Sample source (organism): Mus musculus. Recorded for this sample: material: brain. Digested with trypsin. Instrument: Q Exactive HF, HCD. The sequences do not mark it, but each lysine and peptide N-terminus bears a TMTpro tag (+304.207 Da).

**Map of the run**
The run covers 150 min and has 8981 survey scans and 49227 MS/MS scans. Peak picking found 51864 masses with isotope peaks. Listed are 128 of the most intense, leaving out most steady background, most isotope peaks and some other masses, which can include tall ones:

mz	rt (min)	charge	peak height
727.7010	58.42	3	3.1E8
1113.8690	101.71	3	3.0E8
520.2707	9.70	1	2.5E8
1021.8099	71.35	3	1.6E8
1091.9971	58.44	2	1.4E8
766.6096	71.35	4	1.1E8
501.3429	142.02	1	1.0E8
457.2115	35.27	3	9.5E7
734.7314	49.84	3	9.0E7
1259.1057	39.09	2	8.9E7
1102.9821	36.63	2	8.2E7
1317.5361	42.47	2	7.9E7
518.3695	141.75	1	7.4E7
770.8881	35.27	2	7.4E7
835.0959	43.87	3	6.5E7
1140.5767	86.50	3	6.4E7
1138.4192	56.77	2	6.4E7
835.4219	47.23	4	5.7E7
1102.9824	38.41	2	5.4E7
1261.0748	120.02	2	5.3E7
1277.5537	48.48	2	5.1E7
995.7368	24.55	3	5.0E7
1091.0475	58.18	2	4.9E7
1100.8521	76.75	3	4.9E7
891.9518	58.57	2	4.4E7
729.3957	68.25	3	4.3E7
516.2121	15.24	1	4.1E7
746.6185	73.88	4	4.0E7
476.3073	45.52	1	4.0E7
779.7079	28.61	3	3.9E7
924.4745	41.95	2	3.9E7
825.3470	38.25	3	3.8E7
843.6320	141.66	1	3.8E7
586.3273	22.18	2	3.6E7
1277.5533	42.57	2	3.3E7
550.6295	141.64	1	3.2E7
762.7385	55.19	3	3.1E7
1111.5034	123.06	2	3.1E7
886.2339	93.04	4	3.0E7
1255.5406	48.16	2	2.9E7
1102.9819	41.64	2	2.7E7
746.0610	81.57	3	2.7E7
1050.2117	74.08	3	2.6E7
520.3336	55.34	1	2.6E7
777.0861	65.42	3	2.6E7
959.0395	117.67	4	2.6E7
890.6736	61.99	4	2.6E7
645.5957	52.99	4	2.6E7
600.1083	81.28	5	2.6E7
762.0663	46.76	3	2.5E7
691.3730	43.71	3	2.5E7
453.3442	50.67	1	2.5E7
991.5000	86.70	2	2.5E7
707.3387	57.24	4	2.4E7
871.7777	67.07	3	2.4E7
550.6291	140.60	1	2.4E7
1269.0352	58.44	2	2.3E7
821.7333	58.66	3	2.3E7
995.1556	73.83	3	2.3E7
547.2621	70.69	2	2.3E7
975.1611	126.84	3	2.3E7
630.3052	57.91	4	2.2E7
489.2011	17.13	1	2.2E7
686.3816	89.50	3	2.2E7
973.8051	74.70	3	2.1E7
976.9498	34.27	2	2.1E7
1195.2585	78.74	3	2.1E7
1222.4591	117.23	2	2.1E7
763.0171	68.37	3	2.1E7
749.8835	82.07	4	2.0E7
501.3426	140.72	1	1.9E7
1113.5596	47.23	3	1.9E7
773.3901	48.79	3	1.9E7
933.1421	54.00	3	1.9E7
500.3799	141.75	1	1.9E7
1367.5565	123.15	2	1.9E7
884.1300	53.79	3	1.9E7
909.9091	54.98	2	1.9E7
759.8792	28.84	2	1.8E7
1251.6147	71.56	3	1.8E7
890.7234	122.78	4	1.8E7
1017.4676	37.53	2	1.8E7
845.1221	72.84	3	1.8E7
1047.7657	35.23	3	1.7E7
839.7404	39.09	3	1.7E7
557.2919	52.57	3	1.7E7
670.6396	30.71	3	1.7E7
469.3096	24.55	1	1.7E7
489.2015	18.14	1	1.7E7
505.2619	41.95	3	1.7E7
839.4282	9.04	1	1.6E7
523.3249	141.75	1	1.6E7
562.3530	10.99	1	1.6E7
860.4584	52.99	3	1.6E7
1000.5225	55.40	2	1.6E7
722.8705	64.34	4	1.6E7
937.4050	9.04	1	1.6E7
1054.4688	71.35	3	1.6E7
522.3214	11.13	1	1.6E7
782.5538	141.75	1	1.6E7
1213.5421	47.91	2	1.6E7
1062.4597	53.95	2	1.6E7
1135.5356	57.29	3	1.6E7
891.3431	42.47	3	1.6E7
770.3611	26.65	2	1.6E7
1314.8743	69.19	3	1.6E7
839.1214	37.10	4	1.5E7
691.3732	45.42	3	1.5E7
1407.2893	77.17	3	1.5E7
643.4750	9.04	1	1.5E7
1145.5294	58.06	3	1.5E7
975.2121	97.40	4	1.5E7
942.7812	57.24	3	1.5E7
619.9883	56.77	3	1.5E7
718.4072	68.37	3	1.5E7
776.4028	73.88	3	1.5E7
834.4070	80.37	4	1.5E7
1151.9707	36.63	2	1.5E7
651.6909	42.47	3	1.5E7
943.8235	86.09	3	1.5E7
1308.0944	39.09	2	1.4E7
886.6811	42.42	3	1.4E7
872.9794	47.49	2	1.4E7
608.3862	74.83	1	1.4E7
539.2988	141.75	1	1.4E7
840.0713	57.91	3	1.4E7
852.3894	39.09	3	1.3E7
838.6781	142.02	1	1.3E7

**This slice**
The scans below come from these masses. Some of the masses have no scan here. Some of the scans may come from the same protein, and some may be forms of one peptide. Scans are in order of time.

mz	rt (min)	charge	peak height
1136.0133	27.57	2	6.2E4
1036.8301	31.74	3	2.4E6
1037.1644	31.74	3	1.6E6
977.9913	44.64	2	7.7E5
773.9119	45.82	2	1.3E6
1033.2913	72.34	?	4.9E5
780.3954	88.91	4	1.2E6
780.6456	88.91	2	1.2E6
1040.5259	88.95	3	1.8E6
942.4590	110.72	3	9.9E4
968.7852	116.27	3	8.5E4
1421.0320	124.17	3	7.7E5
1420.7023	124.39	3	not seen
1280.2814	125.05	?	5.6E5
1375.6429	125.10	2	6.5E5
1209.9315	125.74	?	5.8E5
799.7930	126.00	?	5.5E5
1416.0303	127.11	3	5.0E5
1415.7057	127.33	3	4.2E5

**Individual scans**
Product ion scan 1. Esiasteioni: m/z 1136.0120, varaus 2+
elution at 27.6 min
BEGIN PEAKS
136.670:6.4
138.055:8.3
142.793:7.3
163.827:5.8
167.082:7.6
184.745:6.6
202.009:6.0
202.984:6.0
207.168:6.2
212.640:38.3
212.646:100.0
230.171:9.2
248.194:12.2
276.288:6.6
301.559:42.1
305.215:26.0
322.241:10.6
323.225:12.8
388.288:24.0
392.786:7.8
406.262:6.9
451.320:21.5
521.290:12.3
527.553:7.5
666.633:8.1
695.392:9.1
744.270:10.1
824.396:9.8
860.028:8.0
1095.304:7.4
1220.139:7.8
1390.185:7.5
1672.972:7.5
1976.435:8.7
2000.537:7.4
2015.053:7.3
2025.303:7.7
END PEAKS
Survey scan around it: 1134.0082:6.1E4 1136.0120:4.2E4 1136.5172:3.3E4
Assignment: TDTSDAQEDS[Phospho]AAEDK - 65%; or TDTS[Phospho]DAQEDSAAEDK - 5%; or none of these - 30%
The doubt is over which residue is modified.
Fragment annotation (top candidate): 451.320 y1, 695.392 y3, 406.262 b1, 521.290 b2, 824.396 b5, 305.215 whole tag

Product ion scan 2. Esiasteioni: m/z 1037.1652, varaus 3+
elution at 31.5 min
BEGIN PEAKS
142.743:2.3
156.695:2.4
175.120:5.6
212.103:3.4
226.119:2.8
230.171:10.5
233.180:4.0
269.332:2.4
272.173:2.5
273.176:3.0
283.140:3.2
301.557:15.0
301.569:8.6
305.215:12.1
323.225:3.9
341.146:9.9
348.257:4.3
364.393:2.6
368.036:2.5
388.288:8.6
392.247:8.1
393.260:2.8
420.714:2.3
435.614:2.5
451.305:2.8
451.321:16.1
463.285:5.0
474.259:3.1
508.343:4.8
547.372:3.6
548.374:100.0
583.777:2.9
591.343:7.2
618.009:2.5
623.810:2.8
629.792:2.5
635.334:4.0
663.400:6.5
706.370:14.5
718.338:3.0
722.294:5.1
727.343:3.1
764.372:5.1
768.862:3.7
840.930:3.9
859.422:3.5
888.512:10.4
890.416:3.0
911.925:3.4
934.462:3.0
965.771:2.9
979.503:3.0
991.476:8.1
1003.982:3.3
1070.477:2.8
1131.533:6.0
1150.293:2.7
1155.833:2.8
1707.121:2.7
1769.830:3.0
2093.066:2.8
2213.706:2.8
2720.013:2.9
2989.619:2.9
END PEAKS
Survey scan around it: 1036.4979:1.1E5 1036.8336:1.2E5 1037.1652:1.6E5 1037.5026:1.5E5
Assignment: SAQDGNNAS[Phospho]PSHTASQPNAPQDPK picked at isotope +2 - 50%; or SAQDGNNASPSHTAS[Phospho]QPNAPQDPK picked at isotope +2 - 15%; or SAQDGNNASPS[Phospho]HTASQPNAPQDPK picked at isotope +2 - 10%; or SAQDGNNASPSHT[Phospho]ASQPNAPQDPK picked at isotope +2 - 10%
The doubt is over which residue is modified.
Fragment annotation (top candidate): 451.321 y1, 548.374 y2, 663.400 y3, 888.512 y5, 392.247 b1, 463.285 b2, 591.343 b3, 706.370 b4, 991.476 b7, 859.422 b6-H2O, 1131.533 b9-H3PO4, 212.103 int PN, 226.119 int QP, 283.140 int PNA, 341.146 int PQD, 305.215 whole tag

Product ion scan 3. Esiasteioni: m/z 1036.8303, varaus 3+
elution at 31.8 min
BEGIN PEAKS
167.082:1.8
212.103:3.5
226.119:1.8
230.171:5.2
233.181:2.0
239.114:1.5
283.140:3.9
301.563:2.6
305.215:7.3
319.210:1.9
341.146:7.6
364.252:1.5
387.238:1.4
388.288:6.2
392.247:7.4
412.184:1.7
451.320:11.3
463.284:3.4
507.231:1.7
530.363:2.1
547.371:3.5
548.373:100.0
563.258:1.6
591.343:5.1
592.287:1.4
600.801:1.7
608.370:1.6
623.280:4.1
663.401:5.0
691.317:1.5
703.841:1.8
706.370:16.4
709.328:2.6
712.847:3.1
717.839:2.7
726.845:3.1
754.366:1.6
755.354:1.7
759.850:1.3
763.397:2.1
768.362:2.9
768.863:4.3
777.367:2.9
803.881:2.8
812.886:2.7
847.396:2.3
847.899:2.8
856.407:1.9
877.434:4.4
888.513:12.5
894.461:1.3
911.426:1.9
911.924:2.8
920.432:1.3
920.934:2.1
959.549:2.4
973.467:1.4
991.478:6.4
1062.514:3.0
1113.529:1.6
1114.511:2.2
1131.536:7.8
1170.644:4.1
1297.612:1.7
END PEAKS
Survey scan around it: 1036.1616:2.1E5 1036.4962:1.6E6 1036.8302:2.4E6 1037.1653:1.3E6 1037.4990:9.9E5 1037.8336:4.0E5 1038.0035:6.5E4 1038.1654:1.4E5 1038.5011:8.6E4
Assignment: SAQDGNNAS[Phospho]PSHTASQPNAPQDPK picked at isotope +1 - 90%; or SAQDGNNASPS[Phospho]HTASQPNAPQDPK picked at isotope +1 - 10%
The doubt is over which residue is modified.
Fragment annotation (top candidate): 451.320 y1, 548.373 y2, 663.401 y3, 888.513 y5, 959.549 y6, 1170.644 y8, 392.247 b1, 463.284 b2, 591.343 b3, 706.370 b4, 763.397 b5, 877.434 b6, 991.478 b7, 1062.514 b8, 530.363 y2-H2O, 973.467 b7-H2O, 1131.536 b9-H3PO4, 726.845 b12-H3PO4++, 777.367 b13-H3PO4++, 812.886 b14-H3PO4++, 856.407 b15-H3PO4++, 920.432 b16-H3PO4++, 364.252 a1, 212.103 int PN, 226.119 int QP, 239.114 int HT, 283.140 int PNA, 341.146 int PQD, 412.184 int APQD, 623.280 int PNAPQD, 305.215 whole tag, 920.934 b16-H3PO4++ 13C

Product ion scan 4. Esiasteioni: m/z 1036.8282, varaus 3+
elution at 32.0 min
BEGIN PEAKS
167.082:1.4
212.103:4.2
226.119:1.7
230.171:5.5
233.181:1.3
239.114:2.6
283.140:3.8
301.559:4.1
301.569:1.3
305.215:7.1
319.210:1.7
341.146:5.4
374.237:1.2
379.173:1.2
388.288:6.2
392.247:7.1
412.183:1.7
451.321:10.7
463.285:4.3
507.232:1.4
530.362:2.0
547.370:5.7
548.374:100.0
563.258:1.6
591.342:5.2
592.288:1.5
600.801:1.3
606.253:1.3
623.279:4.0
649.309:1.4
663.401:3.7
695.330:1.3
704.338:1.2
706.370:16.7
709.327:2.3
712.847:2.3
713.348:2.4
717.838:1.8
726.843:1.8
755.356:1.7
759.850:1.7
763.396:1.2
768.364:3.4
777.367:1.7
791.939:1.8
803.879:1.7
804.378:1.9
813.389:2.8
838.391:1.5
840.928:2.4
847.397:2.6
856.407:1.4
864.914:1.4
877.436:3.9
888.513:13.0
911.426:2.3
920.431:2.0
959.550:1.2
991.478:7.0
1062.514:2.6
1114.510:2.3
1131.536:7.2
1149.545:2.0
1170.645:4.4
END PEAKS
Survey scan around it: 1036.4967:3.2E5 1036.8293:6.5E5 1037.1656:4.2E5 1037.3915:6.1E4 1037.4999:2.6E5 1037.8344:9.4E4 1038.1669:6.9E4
Assignment: SAQDGNNASPS[Phospho]HTASQPNAPQDPK picked at isotope +1 - 60%; or SAQDGNNAS[Phospho]PSHTASQPNAPQDPK picked at isotope +1 - 25%; or SAQDGNNASPSHT[Phospho]ASQPNAPQDPK picked at isotope +1 - 5%
The doubt is over which residue is modified.
Fragment annotation (top candidate): 451.321 y1, 548.374 y2, 663.401 y3, 888.513 y5, 959.550 y6, 1170.645 y8, 392.247 b1, 463.285 b2, 591.342 b3, 706.370 b4, 763.396 b5, 877.436 b6, 991.478 b7, 1062.514 b8, 1149.545 b9, 530.362 y2-H2O, 1131.536 b9-H2O, 726.843 b12-H3PO4++, 777.367 b13-H3PO4++, 856.407 b15-H3PO4++, 920.431 b16-H3PO4++, 212.103 int PN, 226.119 int QP, 239.114 int HT, 283.140 int PNA, 341.146 int PQD, 412.183 int APQD, 623.279 int PNAPQD, 305.215 whole tag

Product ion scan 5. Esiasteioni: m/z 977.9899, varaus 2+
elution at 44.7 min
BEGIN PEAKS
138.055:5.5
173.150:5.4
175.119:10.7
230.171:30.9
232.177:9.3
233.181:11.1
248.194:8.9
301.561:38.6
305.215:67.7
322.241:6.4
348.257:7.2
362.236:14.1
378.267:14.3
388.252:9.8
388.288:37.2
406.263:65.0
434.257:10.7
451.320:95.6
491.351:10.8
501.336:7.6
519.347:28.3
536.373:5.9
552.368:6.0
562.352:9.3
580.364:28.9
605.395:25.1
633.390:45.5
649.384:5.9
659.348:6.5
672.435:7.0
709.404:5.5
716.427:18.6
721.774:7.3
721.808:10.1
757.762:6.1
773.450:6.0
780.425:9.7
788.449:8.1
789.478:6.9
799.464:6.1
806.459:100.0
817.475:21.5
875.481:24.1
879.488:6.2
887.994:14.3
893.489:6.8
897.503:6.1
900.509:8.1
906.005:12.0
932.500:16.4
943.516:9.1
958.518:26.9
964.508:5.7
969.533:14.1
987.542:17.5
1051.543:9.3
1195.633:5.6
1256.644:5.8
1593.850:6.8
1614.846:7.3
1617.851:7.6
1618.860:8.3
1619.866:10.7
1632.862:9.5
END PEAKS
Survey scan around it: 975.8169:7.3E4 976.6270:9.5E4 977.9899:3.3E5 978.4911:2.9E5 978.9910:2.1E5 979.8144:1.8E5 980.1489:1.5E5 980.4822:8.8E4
Assignment: TLNM[Oxidation]T[Phospho]TSPEEK - 40%; or TLNM[Oxidation]TTS[Phospho]PEEK - 35%; or TLNM[Oxidation]TT[Phospho]SPEEK - 25%
The doubt is over which residue is modified.
Fragment annotation (top candidate): 451.320 y1, 580.364 y2, 709.404 y3, 806.459 y4, 893.489 y5, 406.263 b1, 519.347 b2, 633.390 b3, 780.425 b4, 562.352 y2-H2O, 788.449 y4-H2O, 875.481 y5-H2O, 501.336 b2-H2O, 716.427 b4-CH4SO, 964.508 b6-H3PO4, 1051.543 b7-H3PO4, 378.267 a1, 491.351 a2, 605.395 a3, 305.215 whole tag

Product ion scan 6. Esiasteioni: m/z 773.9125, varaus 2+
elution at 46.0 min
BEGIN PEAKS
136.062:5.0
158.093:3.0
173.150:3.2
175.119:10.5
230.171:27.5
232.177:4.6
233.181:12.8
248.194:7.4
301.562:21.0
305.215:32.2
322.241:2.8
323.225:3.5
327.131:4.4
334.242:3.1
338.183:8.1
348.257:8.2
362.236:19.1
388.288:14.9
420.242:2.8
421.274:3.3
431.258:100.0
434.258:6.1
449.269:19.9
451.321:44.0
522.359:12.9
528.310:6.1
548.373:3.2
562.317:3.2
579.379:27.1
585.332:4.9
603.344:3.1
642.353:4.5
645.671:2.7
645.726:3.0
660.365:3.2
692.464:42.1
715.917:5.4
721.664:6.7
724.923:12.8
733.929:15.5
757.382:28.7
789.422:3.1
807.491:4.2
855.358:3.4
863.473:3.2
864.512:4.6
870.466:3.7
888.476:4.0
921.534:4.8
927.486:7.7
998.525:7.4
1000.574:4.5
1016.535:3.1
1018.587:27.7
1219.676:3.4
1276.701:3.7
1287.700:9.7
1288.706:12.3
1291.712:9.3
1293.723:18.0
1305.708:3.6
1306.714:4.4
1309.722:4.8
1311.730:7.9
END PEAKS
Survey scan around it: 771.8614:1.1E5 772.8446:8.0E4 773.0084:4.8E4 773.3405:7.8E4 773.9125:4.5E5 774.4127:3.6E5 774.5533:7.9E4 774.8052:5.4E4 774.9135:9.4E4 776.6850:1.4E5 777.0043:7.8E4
Assignment: GS[Phospho]PGGDLGAK - 99%
Fragment annotation: 451.321 y1, 522.359 y2, 579.379 y3, 692.464 y4, 807.491 y5, 864.512 y6, 921.534 y7, 1018.587 y8, 362.236 b1, 855.358 b6, 1000.574 y8-H2O, 431.258 b2-H3PO4, 528.310 b3-H3PO4, 585.332 b4-H3PO4, 642.353 b5-H3PO4, 757.382 b6-H3PO4, 870.466 b7-H3PO4, 927.486 b8-H3PO4, 998.525 b9-H3PO4, 334.242 a1, 724.923 precursor-H3PO4++, 327.131 int PGGD, 305.215 whole tag

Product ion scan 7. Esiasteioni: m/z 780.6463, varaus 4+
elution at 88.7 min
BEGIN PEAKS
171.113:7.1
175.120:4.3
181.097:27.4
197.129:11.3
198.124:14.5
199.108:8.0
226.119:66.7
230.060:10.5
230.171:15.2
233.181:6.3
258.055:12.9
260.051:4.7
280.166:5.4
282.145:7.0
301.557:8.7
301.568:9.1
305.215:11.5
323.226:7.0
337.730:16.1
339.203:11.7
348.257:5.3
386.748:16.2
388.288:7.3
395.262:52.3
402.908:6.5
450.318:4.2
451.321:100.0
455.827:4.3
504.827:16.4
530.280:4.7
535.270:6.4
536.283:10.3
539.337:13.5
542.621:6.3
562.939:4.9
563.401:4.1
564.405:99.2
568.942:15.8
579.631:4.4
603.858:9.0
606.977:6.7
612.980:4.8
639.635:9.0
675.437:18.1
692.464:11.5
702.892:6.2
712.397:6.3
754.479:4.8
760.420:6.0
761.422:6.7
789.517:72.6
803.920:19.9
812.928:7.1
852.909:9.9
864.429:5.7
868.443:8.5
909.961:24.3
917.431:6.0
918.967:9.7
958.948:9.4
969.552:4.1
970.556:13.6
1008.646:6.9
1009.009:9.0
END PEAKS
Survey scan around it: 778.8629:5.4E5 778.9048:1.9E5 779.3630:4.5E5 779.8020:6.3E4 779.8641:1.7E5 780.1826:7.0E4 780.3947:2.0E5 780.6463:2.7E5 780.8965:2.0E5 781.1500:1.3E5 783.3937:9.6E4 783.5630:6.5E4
Assignment: KRDS[Phospho]ES[Phospho]ESDETPTVPQLK picked at isotope +1 - 40%; or KRDS[Phospho]ESES[Phospho]DETPTVPQLK picked at isotope +1 - 40%; or KRDS[Phospho]ESESDET[Phospho]PTVPQLK picked at isotope +1 - 10%
The doubt is over which residue is modified.
Fragment annotation (top candidate): 451.321 y1, 564.405 y2, 692.464 y3, 789.517 y4, 395.262 y4++, 1008.646 b3, 504.827 b3++, 675.437 y3-NH3, 386.748 y4-NH3++, 539.337 b4-H3PO4++, 603.858 b5-H3PO4++, 852.909 b9-H3PO4++, 917.431 b10-H3PO4++, 171.113 int TP-CO, 181.097 int TP-H2O, 197.129 int VP, 198.124 int PQ-CO, 199.108 int TP, 226.119 int PQ, 339.203 int PQL, 305.215 whole tag

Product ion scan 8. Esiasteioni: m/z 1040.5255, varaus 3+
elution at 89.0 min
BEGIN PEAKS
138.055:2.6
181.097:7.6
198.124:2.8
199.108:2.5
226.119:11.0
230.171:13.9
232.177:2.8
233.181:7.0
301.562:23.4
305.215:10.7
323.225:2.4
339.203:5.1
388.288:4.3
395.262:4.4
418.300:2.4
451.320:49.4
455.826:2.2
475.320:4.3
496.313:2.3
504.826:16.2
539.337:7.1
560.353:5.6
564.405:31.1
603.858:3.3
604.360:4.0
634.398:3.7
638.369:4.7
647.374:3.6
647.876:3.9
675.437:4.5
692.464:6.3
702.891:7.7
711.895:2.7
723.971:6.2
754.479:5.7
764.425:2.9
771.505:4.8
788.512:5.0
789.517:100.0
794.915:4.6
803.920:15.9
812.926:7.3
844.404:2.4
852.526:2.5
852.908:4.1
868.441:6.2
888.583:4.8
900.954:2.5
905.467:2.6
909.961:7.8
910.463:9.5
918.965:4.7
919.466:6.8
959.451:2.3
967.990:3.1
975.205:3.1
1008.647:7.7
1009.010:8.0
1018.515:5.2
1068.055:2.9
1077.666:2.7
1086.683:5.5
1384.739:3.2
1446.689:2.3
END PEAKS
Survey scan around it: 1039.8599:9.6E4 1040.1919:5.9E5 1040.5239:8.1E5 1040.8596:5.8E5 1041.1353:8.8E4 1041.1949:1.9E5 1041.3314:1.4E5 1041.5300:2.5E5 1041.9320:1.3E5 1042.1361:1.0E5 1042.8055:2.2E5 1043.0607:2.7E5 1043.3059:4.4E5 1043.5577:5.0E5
Assignment: KRDS[Phospho]ESESDET[Phospho]PTVPQLK picked at isotope +1 - 70%; or KRDS[Phospho]ESES[Phospho]DETPTVPQLK picked at isotope +1 - 25%
The doubt is over which residue is modified.
Fragment annotation (top candidate): 451.320 y1, 564.405 y2, 692.464 y3, 789.517 y4, 395.262 y4++, 888.583 y5, 1086.683 y7, 1008.647 b3, 504.826 b3++, 675.437 y3-NH3, 771.505 y4-H2O, 496.313 b3-NH3++, 1077.666 b4-H3PO4, 539.337 b4-H3PO4++, 603.858 b5-H3PO4++, 647.374 b6-H3PO4++, 711.895 b7-H3PO4++, 812.926 b9-H3PO4++, 852.908 b9-H2O++, 181.097 int PT-H2O, 198.124 int PQ-CO, 199.108 int PT, 226.119 int PQ, 339.203 int PQL, 305.215 whole tag, 604.360 b5-H3PO4++ 13C, 647.876 b6-H3PO4++ 13C

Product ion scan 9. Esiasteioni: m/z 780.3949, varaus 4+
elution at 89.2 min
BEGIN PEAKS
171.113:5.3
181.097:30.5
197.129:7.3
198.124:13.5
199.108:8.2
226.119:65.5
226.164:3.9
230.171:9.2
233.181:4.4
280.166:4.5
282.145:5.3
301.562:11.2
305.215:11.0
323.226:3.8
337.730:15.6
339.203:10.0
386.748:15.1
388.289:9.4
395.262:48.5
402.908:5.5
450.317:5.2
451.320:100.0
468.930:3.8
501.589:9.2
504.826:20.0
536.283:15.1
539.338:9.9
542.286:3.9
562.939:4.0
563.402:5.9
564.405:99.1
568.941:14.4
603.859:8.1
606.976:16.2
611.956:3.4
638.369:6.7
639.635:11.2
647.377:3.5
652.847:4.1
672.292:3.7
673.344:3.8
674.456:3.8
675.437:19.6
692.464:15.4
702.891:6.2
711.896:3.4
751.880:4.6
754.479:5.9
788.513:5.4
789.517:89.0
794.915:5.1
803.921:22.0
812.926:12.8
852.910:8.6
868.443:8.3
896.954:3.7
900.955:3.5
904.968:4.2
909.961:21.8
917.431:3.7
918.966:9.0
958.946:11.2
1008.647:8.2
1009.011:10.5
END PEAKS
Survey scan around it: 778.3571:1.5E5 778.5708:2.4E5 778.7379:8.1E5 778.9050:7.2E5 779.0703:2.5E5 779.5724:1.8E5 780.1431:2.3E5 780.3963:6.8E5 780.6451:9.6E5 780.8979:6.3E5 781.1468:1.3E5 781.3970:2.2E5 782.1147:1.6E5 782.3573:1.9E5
Assignment: KRDS[Phospho]ESES[Phospho]DETPTVPQLK - 45%; or KRDS[Phospho]ESESDET[Phospho]PTVPQLK - 35%; or KRDS[Phospho]ES[Phospho]ESDETPTVPQLK - 15%
The doubt is over which residue is modified.
Fragment annotation (top candidate): 451.320 y1, 226.164 y1++, 564.405 y2, 692.464 y3, 789.517 y4, 395.262 y4++, 1008.647 b3, 504.826 b3++, 652.847 b5++, 674.456 y3-H2O, 675.437 y3-NH3, 386.748 y4-NH3++, 539.338 b4-H3PO4++, 603.859 b5-H3PO4++, 647.377 b6-H3PO4++, 711.896 b7-H3PO4++, 751.880 b7-H2O++, 852.910 b9-H3PO4++, 917.431 b10-H3PO4++, 171.113 int TP-CO, 181.097 int TP-H2O, 197.129 int VP, 198.124 int PQ-CO, 199.108 int TP, 226.119 int PQ, 339.203 int PQL, 305.215 whole tag

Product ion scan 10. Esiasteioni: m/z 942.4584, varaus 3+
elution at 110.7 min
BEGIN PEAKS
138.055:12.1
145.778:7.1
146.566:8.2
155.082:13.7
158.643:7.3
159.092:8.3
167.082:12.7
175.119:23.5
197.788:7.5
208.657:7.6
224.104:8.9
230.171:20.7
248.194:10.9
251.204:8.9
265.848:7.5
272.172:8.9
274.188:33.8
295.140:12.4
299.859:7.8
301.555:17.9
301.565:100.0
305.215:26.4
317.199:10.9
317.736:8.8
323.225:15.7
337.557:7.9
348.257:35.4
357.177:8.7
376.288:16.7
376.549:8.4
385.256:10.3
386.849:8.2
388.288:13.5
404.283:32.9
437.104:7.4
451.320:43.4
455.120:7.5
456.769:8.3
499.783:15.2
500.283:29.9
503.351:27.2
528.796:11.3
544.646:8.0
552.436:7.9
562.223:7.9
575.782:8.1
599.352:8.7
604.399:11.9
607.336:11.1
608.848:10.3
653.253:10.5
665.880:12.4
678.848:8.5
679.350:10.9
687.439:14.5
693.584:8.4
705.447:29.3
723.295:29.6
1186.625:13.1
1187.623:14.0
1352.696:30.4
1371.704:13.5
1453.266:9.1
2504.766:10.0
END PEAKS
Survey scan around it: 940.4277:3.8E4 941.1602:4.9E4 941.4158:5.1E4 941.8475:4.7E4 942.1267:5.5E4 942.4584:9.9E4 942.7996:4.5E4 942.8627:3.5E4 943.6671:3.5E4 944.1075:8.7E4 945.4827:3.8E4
Assignment: VVTTHSS[Phospho]GWDPSPGASFQVPEVR picked at isotope +1 - 45%; or VVTTHS[Phospho]SGWDPSPGASFQVPEVR picked at isotope +1 - 40%; or VVTTHS[Phospho]SGWDPSPGASFQ[Deamidated]VPEVR - 5%; or VVTTHSSGWDPS[Phospho]PGASFQVPEVR picked at isotope +1 - 5%
Fragment annotation (top candidate): 175.119 y1, 274.188 y2, 500.283 y4, 599.352 y5, 1186.625 y11, 404.283 b1, 503.351 b2, 604.399 b3, 705.447 b4, 1352.696 y13-H2O, 687.439 b4-H2O, 499.783 b7-H3PO4++, 678.848 b10-H3PO4++, 376.288 a1, 159.092 imm. W, 305.215 whole tag, 679.350 b10-H3PO4++ 13C, 1187.623 y11 13C

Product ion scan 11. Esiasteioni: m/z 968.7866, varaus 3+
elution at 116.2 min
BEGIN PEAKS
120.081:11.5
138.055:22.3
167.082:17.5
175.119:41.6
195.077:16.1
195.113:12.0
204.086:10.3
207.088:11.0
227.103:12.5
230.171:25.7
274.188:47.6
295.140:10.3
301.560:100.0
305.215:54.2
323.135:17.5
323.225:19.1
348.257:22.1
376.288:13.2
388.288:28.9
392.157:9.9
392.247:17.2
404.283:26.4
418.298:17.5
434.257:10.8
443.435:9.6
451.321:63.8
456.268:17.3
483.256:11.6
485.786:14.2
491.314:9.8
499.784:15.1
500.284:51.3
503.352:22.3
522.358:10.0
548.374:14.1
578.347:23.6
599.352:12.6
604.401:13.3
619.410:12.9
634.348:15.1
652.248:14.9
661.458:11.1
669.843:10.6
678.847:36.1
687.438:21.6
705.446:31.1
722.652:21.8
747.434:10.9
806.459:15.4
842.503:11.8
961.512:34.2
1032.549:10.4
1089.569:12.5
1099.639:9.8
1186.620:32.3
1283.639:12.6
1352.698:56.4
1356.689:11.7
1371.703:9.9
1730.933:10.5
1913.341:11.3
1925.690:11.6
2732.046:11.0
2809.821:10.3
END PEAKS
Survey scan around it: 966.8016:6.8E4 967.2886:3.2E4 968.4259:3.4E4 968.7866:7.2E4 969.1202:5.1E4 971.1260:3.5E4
Assignment: VVTTHS[Phospho]SGWDPS[Phospho]PGASFQVPEVR - 95%
Fragment annotation: 175.119 y1, 274.188 y2, 500.284 y4, 599.352 y5, 961.512 y8, 1032.549 y9, 1089.569 y10, 1186.620 y11, 404.283 b1, 503.352 b2, 604.401 b3, 705.446 b4, 842.503 b5, 483.256 y4-NH3, 1352.698 y13-H3PO4, 687.438 b4-H2O, 456.268 b6-H3PO4++, 499.784 b7-H3PO4++, 1356.689 b10-H3PO4, 678.847 b10-H3PO4++, 376.288 a1, 227.103 int PE, 120.081 imm. F, 305.215 whole tag

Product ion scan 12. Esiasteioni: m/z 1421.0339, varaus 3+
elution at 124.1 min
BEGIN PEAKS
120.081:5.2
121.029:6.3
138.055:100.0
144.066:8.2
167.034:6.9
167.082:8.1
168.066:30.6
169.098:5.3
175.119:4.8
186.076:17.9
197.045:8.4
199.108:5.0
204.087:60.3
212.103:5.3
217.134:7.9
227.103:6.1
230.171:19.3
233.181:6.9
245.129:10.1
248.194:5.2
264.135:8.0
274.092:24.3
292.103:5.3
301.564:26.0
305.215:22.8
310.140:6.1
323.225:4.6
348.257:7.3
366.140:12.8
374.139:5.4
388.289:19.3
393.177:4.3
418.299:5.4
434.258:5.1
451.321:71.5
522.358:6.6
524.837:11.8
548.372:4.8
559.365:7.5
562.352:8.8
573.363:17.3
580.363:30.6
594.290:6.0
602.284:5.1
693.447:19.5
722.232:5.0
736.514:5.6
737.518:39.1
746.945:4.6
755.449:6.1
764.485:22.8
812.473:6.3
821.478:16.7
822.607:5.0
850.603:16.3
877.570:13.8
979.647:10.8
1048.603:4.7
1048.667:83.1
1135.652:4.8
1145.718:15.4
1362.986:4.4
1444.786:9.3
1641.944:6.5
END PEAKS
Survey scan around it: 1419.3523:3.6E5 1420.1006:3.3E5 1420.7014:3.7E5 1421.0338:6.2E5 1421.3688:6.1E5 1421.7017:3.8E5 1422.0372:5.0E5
Assignment: KLES[Phospho]PPPSTNPFLEDETT[Phospho]PEM[Oxidation]EELALEK picked at isotope +1 - 60%; or KLES[Phospho]PPPSTNPFLEDET[Phospho]TPEM[Oxidation]EELALEK picked at isotope +1 - 25%
The doubt is over which residue is modified.
Fragment annotation (top candidate): 451.321 y1, 580.363 y2, 693.447 y3, 764.485 y4, 877.570 y5, 1135.652 y7, 737.518 b1, 850.603 b2, 979.647 b3, 562.352 y2-H2O, 1444.786 y10-CH4SO, 1048.667 b4-H3PO4, 524.837 b4-H3PO4++, 1145.718 b5-H3PO4, 573.363 b5-H3PO4++, 1641.944 b10-H3PO4, 821.478 b10-H3PO4++, 822.607 a2, 199.108 int PE-CO, 212.103 int NP, 217.134 int PF-CO, 227.103 int PE, 245.129 int PF, 374.139 int PEM[Oxidation], 594.290 int PPPSTN, 602.284 int PFLED, 120.081 imm. F, 305.215 whole tag

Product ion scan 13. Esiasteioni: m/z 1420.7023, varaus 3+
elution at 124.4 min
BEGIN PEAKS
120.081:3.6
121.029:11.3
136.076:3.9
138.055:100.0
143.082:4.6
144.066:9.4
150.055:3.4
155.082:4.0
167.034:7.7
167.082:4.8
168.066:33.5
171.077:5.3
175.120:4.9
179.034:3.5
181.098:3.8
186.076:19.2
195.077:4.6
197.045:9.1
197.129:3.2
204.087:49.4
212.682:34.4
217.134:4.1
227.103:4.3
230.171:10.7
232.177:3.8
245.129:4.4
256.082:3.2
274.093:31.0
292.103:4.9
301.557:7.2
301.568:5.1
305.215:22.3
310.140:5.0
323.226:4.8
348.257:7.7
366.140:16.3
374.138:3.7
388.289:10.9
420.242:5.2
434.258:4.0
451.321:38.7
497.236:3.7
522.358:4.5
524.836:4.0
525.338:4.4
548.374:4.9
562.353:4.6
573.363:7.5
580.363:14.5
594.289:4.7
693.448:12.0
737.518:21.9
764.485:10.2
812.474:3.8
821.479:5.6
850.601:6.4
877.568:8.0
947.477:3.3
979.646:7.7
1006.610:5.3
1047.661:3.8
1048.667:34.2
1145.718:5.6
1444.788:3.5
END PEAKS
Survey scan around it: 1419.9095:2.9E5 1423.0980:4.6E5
Assignment: KLES[Phospho]PPPSTNPFLEDETT[Phospho]PEM[Oxidation]EELALEK - 60%; or KLES[Phospho]PPPSTNPFLEDET[Phospho]TPEM[Oxidation]EELALEK - 25%; or none of these - 15%
The doubt is over which residue is modified.
Fragment annotation (top candidate): 451.321 y1, 580.363 y2, 693.448 y3, 764.485 y4, 877.568 y5, 1006.610 y6, 737.518 b1, 850.601 b2, 979.646 b3, 562.353 y2-H2O, 1444.788 y10-CH4SO, 1048.667 b4-H3PO4, 524.836 b4-H3PO4++, 1145.718 b5-H3PO4, 573.363 b5-H3PO4++, 821.479 b10-H3PO4++, 374.138 int PEM[Oxidation], 497.236 int PPSTN, 594.289 int PPPSTN, 120.081 imm. F, 305.215 whole tag, 525.338 b4-H3PO4++ 13C

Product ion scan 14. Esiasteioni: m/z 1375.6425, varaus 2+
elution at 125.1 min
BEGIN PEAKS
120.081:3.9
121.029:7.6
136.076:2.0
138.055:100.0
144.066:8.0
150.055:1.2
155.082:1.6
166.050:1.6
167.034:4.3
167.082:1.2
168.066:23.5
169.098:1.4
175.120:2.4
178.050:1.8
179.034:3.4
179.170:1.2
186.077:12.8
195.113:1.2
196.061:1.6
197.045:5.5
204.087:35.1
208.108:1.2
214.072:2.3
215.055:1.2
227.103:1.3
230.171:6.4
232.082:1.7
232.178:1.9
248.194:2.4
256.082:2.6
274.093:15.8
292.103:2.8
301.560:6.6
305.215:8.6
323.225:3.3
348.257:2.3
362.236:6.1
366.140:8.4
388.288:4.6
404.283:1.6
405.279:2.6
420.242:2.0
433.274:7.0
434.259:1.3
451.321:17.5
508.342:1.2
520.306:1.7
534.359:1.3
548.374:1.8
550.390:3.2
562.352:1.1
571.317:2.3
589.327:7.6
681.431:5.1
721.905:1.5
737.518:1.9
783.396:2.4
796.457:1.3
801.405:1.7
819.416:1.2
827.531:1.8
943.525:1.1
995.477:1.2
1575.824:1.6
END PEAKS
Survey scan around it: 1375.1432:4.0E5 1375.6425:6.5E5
Assignment: GASSPDM[Oxidation]EPSY[Phospho]GGGLFDMVK picked at isotope +1 - 45%; or GASSPDM[Oxidation]EPS[Phospho]YGGGLFDMVK picked at isotope +1 - 35%; or GASS[Phospho]PDM[Oxidation]EPSYGGGLFDMVK picked at isotope +1 - 10%
The doubt is over which residue is modified.
Fragment annotation (top candidate): 451.321 y1, 550.390 y2, 681.431 y3, 796.457 y4, 943.525 y5, 362.236 b1, 433.274 b2, 520.306 b3, 819.416 b6, 589.327 b4-H2O, 801.405 b6-H2O, 405.279 a2, 120.081 imm. F, 136.076 imm. Y, 305.215 whole tag

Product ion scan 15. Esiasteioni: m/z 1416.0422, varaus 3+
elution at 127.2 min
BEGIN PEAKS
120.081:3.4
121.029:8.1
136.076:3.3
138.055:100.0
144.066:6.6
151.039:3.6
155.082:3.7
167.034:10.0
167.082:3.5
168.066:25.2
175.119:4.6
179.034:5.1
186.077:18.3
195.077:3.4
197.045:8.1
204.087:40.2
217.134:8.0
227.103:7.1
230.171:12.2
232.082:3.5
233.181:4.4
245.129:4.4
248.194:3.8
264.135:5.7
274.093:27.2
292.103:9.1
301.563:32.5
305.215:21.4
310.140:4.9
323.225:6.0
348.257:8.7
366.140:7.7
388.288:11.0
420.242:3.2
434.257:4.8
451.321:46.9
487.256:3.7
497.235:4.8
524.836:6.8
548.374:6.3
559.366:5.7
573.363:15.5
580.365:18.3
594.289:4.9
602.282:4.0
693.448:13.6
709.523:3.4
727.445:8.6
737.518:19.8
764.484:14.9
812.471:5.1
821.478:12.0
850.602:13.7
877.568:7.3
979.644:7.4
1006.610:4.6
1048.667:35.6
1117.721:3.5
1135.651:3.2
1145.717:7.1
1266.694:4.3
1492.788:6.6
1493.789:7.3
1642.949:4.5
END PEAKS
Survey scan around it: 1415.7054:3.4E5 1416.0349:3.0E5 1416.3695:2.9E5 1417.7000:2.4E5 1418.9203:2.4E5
Assignment: KLES[Phospho]PPPSTNPFLEDETT[Phospho]PEMEELALEK picked at isotope +2 - 75%; or KLES[Phospho]PPPSTNPFLEDET[Phospho]TPEMEELALEK picked at isotope +2 - 20%
The doubt is over which residue is modified.
Fragment annotation (top candidate): 451.321 y1, 580.365 y2, 693.448 y3, 764.484 y4, 877.568 y5, 1006.610 y6, 1135.651 y7, 1266.694 y8, 1492.788 y10, 737.518 b1, 850.602 b2, 979.644 b3, 1048.667 b4-H3PO4, 524.836 b4-H3PO4++, 1145.717 b5-H3PO4, 573.363 b5-H3PO4++, 821.478 b10-H3PO4++, 709.523 a1, 487.256 int PFLE, 497.235 int PPSTN, 594.289 int PPPSTN, 602.282 int PFLED, 120.081 imm. F, 305.215 whole tag, 1493.789 y10 13C

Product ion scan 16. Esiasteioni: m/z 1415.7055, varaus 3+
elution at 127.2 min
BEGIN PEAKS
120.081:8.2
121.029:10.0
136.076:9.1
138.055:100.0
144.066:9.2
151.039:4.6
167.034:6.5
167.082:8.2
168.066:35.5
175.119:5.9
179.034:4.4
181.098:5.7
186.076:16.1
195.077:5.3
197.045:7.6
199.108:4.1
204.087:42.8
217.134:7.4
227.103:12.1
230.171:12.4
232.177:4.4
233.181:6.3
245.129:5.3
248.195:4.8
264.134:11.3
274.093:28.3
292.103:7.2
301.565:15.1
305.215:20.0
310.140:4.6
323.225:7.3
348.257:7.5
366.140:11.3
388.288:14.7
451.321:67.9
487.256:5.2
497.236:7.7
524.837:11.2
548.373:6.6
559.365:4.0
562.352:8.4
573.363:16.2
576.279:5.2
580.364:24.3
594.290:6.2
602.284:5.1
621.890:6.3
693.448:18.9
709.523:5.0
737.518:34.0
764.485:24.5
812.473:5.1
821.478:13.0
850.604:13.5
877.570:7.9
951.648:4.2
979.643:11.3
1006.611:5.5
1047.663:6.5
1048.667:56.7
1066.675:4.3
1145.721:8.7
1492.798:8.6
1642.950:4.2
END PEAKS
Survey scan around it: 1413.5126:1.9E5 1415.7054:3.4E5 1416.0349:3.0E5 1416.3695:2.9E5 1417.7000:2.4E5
Assignment: KLES[Phospho]PPPSTNPFLEDETT[Phospho]PEMEELALEK picked at isotope +1 - 70%; or KLES[Phospho]PPPSTNPFLEDET[Phospho]TPEMEELALEK picked at isotope +1 - 25%
The doubt is over which residue is modified.
Fragment annotation (top candidate): 451.321 y1, 580.364 y2, 693.448 y3, 764.485 y4, 877.570 y5, 1006.611 y6, 1492.798 y10, 737.518 b1, 850.604 b2, 979.643 b3, 562.352 y2-H2O, 1048.667 b4-H3PO4, 524.837 b4-H3PO4++, 1145.721 b5-H3PO4, 573.363 b5-H3PO4++, 621.890 b6-H3PO4++, 821.478 b10-H3PO4++, 709.523 a1, 951.648 a3, 199.108 int PE-CO, 217.134 int PF-CO, 227.103 int PE, 245.129 int PF, 487.256 int PFLE, 497.236 int PPSTN, 594.290 int PPPSTN, 602.284 int PFLED, 120.081 imm. F, 305.215 whole tag

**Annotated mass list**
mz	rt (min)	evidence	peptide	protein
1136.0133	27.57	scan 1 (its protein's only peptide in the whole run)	TDTSDAQEDS[Phospho]AAEDK (uncertain)	Dzip3, if the peptide is right (rests on one peptide)
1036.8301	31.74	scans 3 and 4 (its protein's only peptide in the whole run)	SAQDGNNAS[Phospho]PSHTASQPNAPQDPK picked at isotope +1 (site uncertain)	Dzip3 (rests on one peptide)
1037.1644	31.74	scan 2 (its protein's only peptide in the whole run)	SAQDGNNAS[Phospho]PSHTASQPNAPQDPK picked at isotope +2 (site uncertain)	Dzip3 (rests on one peptide)
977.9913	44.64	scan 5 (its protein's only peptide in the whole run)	TLNM[Oxidation]T[Phospho]TSPEEK (site uncertain)	Gmps (rests on one peptide)
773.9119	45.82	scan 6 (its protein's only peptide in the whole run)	GS[Phospho]PGGDLGAK	Nmt2 (rests on one peptide)
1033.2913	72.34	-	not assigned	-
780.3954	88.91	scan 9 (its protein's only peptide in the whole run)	KRDS[Phospho]ESES[Phospho]DETPTVPQLK (site uncertain)	Dkc1 (rests on one peptide)
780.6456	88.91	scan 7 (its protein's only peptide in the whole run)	KRDS[Phospho]ES[Phospho]ESDETPTVPQLK picked at isotope +1 (site uncertain)	Dkc1 (rests on one peptide)
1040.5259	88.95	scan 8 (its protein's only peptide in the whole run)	KRDS[Phospho]ESESDET[Phospho]PTVPQLK picked at isotope +1 (site uncertain)	Dkc1 (rests on one peptide)
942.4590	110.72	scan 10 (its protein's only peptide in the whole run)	VVTTHSS[Phospho]GWDPSPGASFQVPEVR picked at isotope +1 (modification uncertain)	Map6d1 (rests on one peptide)
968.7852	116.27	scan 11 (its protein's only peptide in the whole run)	VVTTHS[Phospho]SGWDPS[Phospho]PGASFQVPEVR	Map6d1 (rests on one peptide)
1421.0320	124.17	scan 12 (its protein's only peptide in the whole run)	KLES[Phospho]PPPSTNPFLEDETT[Phospho]PEM[Oxidation]EELALEK picked at isotope +1 (site uncertain)	Vps53 (rests on one peptide)
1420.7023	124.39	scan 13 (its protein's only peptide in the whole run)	KLES[Phospho]PPPSTNPFLEDETT[Phospho]PEM[Oxidation]EELALEK (site uncertain)	Vps53 (rests on one peptide)
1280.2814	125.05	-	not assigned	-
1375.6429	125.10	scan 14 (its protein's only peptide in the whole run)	GASSPDM[Oxidation]EPSY[Phospho]GGGLFDMVK picked at isotope +1 (site uncertain)	Dnajc6 (rests on one peptide)
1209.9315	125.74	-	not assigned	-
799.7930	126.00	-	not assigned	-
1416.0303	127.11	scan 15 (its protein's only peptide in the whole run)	KLES[Phospho]PPPSTNPFLEDETT[Phospho]PEMEELALEK picked at isotope +2 (site uncertain)	Vps53 (rests on one peptide)
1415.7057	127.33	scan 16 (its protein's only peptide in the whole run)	KLES[Phospho]PPPSTNPFLEDETT[Phospho]PEMEELALEK picked at isotope +1 (site uncertain)	Vps53 (rests on one peptide)